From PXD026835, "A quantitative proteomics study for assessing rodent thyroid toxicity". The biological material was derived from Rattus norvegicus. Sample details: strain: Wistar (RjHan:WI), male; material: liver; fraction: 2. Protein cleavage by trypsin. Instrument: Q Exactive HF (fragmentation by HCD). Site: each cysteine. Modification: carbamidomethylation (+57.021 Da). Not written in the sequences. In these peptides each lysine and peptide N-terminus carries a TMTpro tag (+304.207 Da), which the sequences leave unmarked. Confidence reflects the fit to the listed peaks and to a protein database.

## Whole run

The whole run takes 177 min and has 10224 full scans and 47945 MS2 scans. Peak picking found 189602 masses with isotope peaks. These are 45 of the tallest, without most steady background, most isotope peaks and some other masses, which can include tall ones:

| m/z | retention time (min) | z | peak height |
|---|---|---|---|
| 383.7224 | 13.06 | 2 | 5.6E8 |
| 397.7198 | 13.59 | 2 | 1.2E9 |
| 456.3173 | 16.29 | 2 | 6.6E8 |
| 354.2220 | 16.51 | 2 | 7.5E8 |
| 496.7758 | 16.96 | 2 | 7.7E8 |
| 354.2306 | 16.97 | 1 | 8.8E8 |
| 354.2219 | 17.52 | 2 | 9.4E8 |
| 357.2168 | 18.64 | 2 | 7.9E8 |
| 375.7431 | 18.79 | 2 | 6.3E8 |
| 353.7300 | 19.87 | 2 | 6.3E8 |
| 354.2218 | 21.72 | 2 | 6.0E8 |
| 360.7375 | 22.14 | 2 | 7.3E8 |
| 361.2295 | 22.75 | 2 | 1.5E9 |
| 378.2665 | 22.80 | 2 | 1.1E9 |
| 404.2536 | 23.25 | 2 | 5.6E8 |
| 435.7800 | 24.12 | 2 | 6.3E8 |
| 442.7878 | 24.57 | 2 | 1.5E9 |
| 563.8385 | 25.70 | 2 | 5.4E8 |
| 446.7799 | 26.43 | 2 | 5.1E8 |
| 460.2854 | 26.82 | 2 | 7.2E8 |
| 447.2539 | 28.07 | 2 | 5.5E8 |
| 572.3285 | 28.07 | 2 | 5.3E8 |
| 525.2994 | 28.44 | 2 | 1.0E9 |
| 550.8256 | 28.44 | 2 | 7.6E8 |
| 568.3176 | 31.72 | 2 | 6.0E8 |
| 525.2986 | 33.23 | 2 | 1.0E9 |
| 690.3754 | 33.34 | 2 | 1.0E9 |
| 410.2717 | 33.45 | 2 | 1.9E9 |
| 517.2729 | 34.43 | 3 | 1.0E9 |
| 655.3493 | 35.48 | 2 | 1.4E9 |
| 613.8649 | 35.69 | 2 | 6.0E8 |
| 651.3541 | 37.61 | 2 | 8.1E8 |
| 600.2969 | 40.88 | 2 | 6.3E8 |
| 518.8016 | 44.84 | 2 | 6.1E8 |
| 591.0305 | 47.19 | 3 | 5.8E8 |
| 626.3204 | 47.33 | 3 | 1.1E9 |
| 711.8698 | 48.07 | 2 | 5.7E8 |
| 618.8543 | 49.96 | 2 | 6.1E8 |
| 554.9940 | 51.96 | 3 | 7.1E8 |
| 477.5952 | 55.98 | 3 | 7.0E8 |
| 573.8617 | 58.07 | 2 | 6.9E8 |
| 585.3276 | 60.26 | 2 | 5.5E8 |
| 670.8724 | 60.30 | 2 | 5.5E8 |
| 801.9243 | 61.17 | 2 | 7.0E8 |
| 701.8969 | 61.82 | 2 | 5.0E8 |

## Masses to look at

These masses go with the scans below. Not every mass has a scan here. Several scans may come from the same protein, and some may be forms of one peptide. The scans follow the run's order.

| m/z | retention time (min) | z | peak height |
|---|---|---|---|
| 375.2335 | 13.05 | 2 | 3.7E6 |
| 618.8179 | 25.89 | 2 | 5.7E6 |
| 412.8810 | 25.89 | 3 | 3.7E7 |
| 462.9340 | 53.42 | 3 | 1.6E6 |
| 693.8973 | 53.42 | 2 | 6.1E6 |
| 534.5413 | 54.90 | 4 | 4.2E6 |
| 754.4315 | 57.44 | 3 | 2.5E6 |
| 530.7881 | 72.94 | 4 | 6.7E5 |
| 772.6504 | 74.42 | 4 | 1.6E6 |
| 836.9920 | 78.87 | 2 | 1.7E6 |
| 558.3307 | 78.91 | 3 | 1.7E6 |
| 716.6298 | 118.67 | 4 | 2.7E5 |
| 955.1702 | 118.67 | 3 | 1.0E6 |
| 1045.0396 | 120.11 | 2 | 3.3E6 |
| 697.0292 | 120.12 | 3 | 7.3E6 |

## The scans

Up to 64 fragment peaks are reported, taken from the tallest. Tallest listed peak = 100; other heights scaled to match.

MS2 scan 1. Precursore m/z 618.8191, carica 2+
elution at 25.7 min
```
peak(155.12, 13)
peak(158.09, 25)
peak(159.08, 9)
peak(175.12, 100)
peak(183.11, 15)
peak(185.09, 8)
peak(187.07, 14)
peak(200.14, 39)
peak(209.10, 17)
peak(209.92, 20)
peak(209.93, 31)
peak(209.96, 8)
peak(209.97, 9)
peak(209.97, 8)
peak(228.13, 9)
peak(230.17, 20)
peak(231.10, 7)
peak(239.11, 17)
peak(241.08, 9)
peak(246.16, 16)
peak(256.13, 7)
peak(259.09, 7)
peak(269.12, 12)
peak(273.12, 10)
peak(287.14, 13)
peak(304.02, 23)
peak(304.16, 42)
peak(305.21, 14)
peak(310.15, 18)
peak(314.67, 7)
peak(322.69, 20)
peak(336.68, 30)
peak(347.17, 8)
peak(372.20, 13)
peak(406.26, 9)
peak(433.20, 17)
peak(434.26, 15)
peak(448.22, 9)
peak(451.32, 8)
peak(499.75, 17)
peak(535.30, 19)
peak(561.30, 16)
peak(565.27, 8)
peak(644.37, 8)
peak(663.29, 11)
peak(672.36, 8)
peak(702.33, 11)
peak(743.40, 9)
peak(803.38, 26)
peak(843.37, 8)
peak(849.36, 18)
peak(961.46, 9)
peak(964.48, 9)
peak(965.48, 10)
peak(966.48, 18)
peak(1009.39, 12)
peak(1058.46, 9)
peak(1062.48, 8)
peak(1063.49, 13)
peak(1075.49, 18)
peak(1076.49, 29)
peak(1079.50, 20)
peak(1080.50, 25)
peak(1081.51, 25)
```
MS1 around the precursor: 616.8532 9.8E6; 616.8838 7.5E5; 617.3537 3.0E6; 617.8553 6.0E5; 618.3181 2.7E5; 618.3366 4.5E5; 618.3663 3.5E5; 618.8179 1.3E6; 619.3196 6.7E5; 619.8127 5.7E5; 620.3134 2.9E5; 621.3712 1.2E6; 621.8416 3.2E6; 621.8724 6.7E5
Rank 1: ETHAFGRD
How sure: 90%
From: Ester hydrolase C11orf54 homolog (Q5U2Q3)
Peaks accounted for: y7 (803.38), b2 (535.30), b1 (434.26), whole tag (305.21), b4++ (372.20), y6 (702.33), y2-NH3 (273.12), b4 (743.40), a1 (406.26), y3 (347.17), b3 (672.36), y5 (565.27), a3 (644.37)

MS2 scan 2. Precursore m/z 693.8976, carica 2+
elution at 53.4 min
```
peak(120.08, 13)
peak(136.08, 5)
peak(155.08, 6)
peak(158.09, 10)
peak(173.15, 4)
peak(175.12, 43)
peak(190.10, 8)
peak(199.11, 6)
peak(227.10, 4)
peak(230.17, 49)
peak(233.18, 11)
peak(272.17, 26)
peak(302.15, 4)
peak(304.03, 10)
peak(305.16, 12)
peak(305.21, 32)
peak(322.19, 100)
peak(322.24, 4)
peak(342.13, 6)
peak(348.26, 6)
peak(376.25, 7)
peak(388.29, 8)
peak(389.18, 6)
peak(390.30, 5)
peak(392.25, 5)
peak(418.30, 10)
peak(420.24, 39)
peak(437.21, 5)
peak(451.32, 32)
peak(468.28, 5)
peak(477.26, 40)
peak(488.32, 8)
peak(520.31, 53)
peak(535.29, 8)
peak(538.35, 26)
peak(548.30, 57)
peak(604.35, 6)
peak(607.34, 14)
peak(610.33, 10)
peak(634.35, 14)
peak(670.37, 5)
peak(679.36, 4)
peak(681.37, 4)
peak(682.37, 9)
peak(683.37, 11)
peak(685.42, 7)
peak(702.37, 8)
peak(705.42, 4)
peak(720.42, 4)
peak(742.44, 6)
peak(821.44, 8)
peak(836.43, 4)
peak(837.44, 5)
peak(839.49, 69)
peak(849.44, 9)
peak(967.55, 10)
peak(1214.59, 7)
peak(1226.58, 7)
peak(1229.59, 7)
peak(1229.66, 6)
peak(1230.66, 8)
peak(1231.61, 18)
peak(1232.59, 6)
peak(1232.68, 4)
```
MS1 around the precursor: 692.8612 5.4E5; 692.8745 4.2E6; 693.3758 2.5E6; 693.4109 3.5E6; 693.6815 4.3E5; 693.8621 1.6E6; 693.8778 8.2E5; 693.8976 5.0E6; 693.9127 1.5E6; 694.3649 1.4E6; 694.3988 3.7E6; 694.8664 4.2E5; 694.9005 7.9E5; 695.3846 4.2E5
Rank 1: DGAPGFSK
How sure: 99%
From: Glycine N-methyltransferase (Gnmt, P13255)
Peaks accounted for: y5 (839.49), b3 (548.30), a3 (520.31), b2 (477.26), b1 (420.24), whole tag (305.21), y1 (451.32), y2 (538.35), immonium F (120.08), y7 (967.55), b6 (849.44), a6 (821.44), b5 (702.37), y3 (685.42), y4 (742.44), PGFS internal (389.18), a1 (392.25), PGF internal (302.15)

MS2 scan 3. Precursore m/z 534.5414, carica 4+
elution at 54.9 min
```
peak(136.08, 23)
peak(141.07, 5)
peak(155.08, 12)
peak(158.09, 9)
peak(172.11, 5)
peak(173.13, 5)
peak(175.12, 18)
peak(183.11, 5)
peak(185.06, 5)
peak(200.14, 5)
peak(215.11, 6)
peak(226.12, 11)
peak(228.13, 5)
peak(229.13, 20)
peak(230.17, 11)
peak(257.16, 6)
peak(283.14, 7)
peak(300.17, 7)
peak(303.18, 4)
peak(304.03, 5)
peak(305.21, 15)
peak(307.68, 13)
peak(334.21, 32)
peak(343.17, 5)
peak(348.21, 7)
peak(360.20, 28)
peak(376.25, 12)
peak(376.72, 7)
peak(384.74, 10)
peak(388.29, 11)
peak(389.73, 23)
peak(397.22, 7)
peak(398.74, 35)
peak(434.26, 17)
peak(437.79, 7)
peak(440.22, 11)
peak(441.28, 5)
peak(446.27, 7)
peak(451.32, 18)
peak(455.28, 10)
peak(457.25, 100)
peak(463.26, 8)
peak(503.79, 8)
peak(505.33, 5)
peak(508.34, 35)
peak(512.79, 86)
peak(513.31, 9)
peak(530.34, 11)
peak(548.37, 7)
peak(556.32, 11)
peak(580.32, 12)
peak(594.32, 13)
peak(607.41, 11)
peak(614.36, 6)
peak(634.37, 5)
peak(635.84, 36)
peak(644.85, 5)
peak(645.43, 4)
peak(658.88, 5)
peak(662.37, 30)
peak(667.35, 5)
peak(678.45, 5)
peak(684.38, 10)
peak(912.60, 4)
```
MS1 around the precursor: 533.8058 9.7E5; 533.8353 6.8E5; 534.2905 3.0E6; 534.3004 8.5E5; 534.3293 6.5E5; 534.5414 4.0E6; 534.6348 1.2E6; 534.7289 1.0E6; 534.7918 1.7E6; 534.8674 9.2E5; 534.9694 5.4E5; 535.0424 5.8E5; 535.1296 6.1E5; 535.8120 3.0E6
Rank 1: AHM(+15.99)VTLDYTVQVPGAGR
How sure: 90%
From: Glycine N-methyltransferase (Gnmt, P13255)
Peaks accounted for: y5 (457.25), y4 (360.20), immonium Y (136.08), y5++ (229.13), y1 (175.12), whole tag (305.21), b1 (376.25), y6 (556.32), PGA internal (226.12), y5-NH3 (440.22), y7 (684.38), b2 (513.31), y1-NH3 (158.09), PGAG internal (283.14), y2-NH3 (215.11), b2++ (257.16), y7-NH3 (667.35), y4-NH3 (343.17), y3 (303.18)

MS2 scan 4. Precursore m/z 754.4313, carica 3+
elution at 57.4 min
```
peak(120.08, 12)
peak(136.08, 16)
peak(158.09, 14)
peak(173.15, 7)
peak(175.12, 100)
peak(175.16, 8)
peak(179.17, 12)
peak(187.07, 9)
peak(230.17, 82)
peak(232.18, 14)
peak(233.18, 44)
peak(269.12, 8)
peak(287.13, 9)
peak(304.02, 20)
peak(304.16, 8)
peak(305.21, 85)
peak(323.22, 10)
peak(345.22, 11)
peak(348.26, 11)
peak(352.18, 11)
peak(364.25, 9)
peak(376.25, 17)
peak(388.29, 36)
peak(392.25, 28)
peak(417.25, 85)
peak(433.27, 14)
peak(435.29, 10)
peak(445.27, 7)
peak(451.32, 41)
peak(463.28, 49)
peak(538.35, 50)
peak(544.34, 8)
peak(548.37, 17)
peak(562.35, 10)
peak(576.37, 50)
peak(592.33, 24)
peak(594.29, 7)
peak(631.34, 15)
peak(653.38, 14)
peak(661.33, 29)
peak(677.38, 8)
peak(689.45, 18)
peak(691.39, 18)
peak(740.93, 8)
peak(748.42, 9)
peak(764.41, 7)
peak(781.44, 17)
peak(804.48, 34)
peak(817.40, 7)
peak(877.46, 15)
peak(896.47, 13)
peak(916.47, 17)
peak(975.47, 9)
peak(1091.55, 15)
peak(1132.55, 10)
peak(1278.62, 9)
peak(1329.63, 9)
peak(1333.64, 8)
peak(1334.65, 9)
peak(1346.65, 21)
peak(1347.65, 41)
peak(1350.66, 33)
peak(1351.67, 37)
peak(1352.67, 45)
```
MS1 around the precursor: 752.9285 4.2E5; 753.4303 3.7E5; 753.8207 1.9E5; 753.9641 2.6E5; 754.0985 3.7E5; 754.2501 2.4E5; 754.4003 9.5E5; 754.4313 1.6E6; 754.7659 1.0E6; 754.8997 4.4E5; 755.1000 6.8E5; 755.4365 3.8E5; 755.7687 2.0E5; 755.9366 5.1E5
Rank 1: SALIDEKDQDSK
How sure: 99%
From: Glutaredoxin-related protein 5, mitochondrial (Glrx5, D4ADD7)
Peaks accounted for: whole tag (305.21), b3 (576.37), y2 (538.35), b2 (463.28), y1 (451.32), b5 (804.48), b1 (392.25), b4 (689.45), a3 (548.37), y4 (781.44), y3 (653.38), y5 (896.47), a2 (435.29), a1 (364.25), b8++ (740.93), DEK internal (677.38), y4-NH3 (764.41), b2-H2O (445.27)

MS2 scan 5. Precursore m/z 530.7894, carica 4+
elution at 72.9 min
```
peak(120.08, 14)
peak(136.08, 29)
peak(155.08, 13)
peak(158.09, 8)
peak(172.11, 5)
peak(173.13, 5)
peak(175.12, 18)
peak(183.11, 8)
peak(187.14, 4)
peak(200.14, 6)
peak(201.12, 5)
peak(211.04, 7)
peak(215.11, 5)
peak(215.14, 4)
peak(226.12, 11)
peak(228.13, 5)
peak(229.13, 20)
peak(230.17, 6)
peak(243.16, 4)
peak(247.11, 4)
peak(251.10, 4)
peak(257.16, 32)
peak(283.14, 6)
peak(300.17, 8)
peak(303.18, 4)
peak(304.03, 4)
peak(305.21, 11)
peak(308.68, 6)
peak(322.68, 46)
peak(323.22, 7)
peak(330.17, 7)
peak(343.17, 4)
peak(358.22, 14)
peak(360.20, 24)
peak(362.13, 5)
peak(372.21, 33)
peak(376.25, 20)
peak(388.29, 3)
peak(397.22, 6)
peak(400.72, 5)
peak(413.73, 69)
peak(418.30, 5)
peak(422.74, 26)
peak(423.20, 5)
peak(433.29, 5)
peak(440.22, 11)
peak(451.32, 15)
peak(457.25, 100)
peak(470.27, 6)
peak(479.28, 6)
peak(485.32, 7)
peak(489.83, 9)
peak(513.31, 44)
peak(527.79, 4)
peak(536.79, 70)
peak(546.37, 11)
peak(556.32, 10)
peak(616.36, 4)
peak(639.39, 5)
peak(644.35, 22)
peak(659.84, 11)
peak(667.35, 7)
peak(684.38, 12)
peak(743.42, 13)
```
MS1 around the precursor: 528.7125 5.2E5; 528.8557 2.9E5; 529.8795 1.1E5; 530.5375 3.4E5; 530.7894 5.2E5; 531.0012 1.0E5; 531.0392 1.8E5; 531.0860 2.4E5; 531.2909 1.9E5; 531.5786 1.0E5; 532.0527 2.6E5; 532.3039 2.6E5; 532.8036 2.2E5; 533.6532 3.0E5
Rank 1: AHMVTLDYTVQVPGAGR at M+1
How sure: 99%
From: Glycine N-methyltransferase (Gnmt, P13255)
Peaks accounted for: y5 (457.25), b7++ (536.79), b5-H2O++ (413.73), b3++ (322.68), b2 (513.31), b4++ (372.21), b2++ (257.16), immonium Y (136.08), b5++ (422.74), y4 (360.20), b3 (644.35), y5++ (229.13), b1 (376.25), y1 (175.12), b4 (743.42), PG internal (155.08), y7 (684.38), PGA internal (226.12), b9-H2O++ (659.84), whole tag (305.21), y5-NH3 (440.22), y6 (556.32), VT-H2O internal (183.11), y1-NH3 (158.09), y7-NH3 (667.35), TLD internal (330.17), a2 (485.32), b6-H2O++ (470.27), VQ-CO internal (200.14), PGAG internal (283.14), b6++ (479.28), VQ internal (228.13), VT-CO internal (173.13), y2-NH3 (215.11), VT internal (201.12), a3 (616.36), TL-CO internal (187.14), TL internal (215.14), b7-H2O++ (527.79), y3 (303.18), y4-NH3 (343.17)

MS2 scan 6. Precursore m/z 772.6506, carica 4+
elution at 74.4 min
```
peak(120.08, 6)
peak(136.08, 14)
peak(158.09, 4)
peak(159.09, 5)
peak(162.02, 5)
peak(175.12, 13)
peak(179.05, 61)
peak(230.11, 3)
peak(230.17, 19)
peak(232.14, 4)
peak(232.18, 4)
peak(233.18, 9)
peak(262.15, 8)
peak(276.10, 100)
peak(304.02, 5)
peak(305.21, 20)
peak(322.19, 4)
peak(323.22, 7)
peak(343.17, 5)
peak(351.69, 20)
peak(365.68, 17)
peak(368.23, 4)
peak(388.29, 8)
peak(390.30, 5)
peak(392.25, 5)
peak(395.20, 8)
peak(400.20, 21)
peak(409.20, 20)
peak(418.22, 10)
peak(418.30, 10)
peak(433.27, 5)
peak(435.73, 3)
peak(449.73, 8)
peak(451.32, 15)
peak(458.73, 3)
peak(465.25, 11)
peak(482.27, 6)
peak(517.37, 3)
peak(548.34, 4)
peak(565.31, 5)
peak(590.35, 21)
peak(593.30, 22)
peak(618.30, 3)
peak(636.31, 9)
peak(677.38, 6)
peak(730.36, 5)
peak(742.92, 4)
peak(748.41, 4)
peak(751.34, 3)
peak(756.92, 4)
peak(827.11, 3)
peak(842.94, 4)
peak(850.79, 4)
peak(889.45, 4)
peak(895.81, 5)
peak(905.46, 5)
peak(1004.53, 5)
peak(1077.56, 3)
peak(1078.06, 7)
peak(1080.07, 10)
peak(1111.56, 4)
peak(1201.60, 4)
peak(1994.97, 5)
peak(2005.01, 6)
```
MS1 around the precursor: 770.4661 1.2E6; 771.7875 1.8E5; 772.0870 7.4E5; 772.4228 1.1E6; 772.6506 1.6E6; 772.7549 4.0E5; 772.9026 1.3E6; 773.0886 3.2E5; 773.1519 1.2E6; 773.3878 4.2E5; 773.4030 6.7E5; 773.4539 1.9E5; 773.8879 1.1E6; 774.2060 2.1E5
Rank 1: CQHSVLGDFKPYRPGQAYVPC
How sure: 99%
From: Glycine N-methyltransferase (Gnmt, P13255)
Peaks accounted for: y2 (276.10), y1 (179.05), b2 (593.30), b4-H2O++ (400.20), whole tag (305.21), b4++ (409.20), b3++ (365.68), immonium Y (136.08), b1 (465.25), b5-H2O++ (449.73), y16-NH3++ (1078.06), immonium F (120.08), b3 (730.36), a2 (565.31), b8 (1201.60), b17+++ (850.79), b5++ (458.73), b16+++ (827.11), y16-H2O++ (1077.56)

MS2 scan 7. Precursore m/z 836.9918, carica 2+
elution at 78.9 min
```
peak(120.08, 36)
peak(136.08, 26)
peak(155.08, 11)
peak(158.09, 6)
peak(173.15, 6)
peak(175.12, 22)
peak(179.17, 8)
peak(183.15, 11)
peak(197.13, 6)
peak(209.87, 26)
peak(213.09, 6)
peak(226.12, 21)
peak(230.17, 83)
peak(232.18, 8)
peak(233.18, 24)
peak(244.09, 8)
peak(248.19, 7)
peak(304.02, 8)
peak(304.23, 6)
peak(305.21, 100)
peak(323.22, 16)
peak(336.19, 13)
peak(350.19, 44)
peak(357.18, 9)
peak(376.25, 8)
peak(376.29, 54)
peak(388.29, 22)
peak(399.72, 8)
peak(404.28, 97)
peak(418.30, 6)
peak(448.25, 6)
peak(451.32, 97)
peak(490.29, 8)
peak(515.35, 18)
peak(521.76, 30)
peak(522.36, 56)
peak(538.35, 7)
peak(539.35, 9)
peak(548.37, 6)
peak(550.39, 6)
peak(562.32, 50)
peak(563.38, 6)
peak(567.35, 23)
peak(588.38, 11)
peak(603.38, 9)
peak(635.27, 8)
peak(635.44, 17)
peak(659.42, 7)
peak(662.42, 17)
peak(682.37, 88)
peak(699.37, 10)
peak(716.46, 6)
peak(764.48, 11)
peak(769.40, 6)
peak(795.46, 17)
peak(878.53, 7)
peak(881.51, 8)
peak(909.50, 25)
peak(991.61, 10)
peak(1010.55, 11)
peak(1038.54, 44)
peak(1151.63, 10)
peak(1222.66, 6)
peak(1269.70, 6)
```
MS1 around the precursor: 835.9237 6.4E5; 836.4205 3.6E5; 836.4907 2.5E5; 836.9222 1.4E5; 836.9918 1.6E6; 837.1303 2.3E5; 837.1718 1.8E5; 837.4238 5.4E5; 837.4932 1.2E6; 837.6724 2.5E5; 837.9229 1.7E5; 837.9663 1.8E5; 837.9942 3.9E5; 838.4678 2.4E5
Rank 1: VYDLNEIAK
How sure: 99%
From: Ester hydrolase C11orf54 homolog (Q5U2Q3)
Peaks accounted for: whole tag (305.21), b1 (404.28), y1 (451.32), b3 (682.37), y2 (522.36), a1 (376.29), b6 (1038.54), immonium Y (136.08), b5 (909.50), b2 (567.35), y3 (635.44), b4 (795.46), y4 (764.48), a6 (1010.55), b7 (1151.63), y6 (991.61), LNE internal (357.18), a2 (539.35), NE internal (244.09), a5 (881.51), y5 (878.53), b8 (1222.66), y8 (1269.70)

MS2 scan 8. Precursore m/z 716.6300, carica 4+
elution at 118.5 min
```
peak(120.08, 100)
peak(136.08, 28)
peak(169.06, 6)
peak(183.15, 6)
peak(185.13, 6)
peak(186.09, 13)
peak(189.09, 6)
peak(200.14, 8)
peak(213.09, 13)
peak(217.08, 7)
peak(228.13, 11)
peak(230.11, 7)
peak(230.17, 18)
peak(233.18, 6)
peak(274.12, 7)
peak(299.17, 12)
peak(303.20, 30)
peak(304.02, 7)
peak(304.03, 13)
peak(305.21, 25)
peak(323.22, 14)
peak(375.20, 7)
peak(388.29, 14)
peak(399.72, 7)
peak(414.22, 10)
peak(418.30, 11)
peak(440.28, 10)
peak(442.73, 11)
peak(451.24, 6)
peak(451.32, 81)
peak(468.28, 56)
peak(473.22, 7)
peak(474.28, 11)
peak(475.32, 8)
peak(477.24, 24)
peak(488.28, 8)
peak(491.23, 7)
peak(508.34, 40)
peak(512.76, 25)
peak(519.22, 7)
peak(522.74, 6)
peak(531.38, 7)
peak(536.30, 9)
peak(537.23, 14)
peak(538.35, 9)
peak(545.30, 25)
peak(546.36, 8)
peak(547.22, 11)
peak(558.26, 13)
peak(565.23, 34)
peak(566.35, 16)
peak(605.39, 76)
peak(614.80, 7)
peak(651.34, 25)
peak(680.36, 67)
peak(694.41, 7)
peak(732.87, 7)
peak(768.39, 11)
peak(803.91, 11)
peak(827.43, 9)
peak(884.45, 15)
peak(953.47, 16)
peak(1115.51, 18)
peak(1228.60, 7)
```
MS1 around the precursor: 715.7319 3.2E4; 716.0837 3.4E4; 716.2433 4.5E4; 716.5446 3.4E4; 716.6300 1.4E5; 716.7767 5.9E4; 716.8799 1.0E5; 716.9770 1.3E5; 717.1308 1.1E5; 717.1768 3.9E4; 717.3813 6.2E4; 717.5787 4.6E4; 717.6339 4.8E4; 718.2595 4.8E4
Rank 1: YPDFGCALLANLFASEGQPGK
How sure: 90%
From: Ester hydrolase C11orf54 homolog (Q5U2Q3)
Peaks accounted for: immonium F (120.08), y1 (451.32), y3 (605.39), b3 (680.36), b1 (468.28), y2 (508.34), y3++ (303.20), immonium Y (136.08), whole tag (305.21), b7 (1115.51), b5 (884.45), AN internal (186.09), PD internal (213.09), LAN internal (299.17), NL internal (228.13), a1 (440.28), b4 (827.43), NL-CO internal (200.14), b8 (1228.60), SE internal (217.08), NLF internal (375.20), SE-CO internal (189.09), AL internal (185.13)

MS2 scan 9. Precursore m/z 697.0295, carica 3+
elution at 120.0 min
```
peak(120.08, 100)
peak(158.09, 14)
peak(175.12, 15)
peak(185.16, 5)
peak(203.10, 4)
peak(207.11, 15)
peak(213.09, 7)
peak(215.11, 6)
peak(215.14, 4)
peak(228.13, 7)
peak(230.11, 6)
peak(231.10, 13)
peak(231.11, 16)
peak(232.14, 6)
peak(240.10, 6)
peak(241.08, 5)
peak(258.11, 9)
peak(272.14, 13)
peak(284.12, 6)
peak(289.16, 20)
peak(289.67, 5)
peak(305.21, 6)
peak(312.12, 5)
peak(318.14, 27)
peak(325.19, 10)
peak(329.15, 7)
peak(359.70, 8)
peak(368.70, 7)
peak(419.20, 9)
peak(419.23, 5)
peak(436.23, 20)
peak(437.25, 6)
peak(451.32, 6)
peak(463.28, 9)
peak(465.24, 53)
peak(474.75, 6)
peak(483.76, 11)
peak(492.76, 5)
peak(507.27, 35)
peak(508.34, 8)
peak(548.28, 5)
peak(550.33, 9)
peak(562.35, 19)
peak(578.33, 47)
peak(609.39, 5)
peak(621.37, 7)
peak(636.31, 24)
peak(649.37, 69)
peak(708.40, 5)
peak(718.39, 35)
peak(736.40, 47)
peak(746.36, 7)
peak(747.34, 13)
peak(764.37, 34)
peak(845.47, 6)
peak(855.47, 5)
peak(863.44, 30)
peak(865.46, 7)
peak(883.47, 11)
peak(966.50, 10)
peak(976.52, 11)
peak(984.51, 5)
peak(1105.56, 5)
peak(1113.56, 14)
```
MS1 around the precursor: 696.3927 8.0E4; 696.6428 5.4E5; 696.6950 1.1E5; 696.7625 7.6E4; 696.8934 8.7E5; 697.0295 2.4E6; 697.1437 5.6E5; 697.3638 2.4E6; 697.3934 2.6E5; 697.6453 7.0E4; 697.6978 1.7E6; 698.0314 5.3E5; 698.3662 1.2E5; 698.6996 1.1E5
Rank 1: CLASFTELVQEAFGGR
How sure: 99%
From: Glycine N-methyltransferase (Gnmt, P13255)
Peaks accounted for: immonium F (120.08), b3 (649.37), b1 (465.24), b4 (736.40), b2 (578.33), y5 (507.27), b4-H2O (718.39), y7 (764.37), y8 (863.44), y6 (636.31), y4 (436.23), y3 (289.16), y1 (175.12), y1-NH3 (158.09), b7 (1113.56), y7-NH3 (747.34), TE internal (231.10), y3-NH3 (272.14), b5 (883.47), y9 (976.52), b6-H2O (966.50), QE internal (258.11), y4-NH3 (419.20), a2 (550.33), VQ internal (228.13), QEA internal (329.15), TE-H2O internal (213.09), y7-H2O (746.36), b5-H2O (865.46), a3 (621.37), QE-H2O internal (240.10), QE-CO internal (230.11), a1 (437.25), y2 (232.14), y2-NH3 (215.11), whole tag (305.21), y10 (1105.56), b6 (984.51), a4 (708.40), a5 (855.47), TE-CO internal (203.10)

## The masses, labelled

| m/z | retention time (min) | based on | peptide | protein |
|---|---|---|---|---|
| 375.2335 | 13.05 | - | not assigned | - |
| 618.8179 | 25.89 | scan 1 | ETHAFGRD | Ester hydrolase C11orf54 homolog (Q5U2Q3) |
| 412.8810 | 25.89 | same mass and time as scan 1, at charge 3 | ETHAFGRD | Ester hydrolase C11orf54 homolog (Q5U2Q3) |
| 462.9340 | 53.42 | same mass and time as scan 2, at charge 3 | DGAPGFSK | Gnmt |
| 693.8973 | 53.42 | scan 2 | DGAPGFSK | Gnmt |
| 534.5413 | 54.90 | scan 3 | AHM(+15.99)VTLDYTVQVPGAGR | Gnmt |
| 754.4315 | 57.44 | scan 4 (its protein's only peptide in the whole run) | SALIDEKDQDSK | Glrx5 (rests on one peptide) |
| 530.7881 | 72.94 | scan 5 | AHMVTLDYTVQVPGAGR at M+1 | Gnmt |
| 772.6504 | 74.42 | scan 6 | CQHSVLGDFKPYRPGQAYVPC | Gnmt |
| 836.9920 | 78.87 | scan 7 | VYDLNEIAK | Ester hydrolase C11orf54 homolog (Q5U2Q3) |
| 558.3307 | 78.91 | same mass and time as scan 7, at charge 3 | VYDLNEIAK | Ester hydrolase C11orf54 homolog (Q5U2Q3) |
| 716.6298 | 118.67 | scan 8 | YPDFGCALLANLFASEGQPGK | Ester hydrolase C11orf54 homolog (Q5U2Q3) |
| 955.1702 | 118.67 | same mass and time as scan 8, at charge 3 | YPDFGCALLANLFASEGQPGK | Ester hydrolase C11orf54 homolog (Q5U2Q3) |
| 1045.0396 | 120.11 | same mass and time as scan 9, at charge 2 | CLASFTELVQEAFGGR | Gnmt |
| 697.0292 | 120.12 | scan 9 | CLASFTELVQEAFGGR | Gnmt |

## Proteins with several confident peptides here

- Scans 1, 7 and 8: 3 peptides of Ester hydrolase C11orf54 homolog (Q5U2Q3). These scans cover residues 77-85, 149-169 and 308-315 of its 315 residues.
- Scans 2, 3, 5, 6 and 9: 4 peptides of Glycine N-methyltransferase (Gnmt, P13255). These scans cover residues 214-238 and 247-283 of its 293 residues.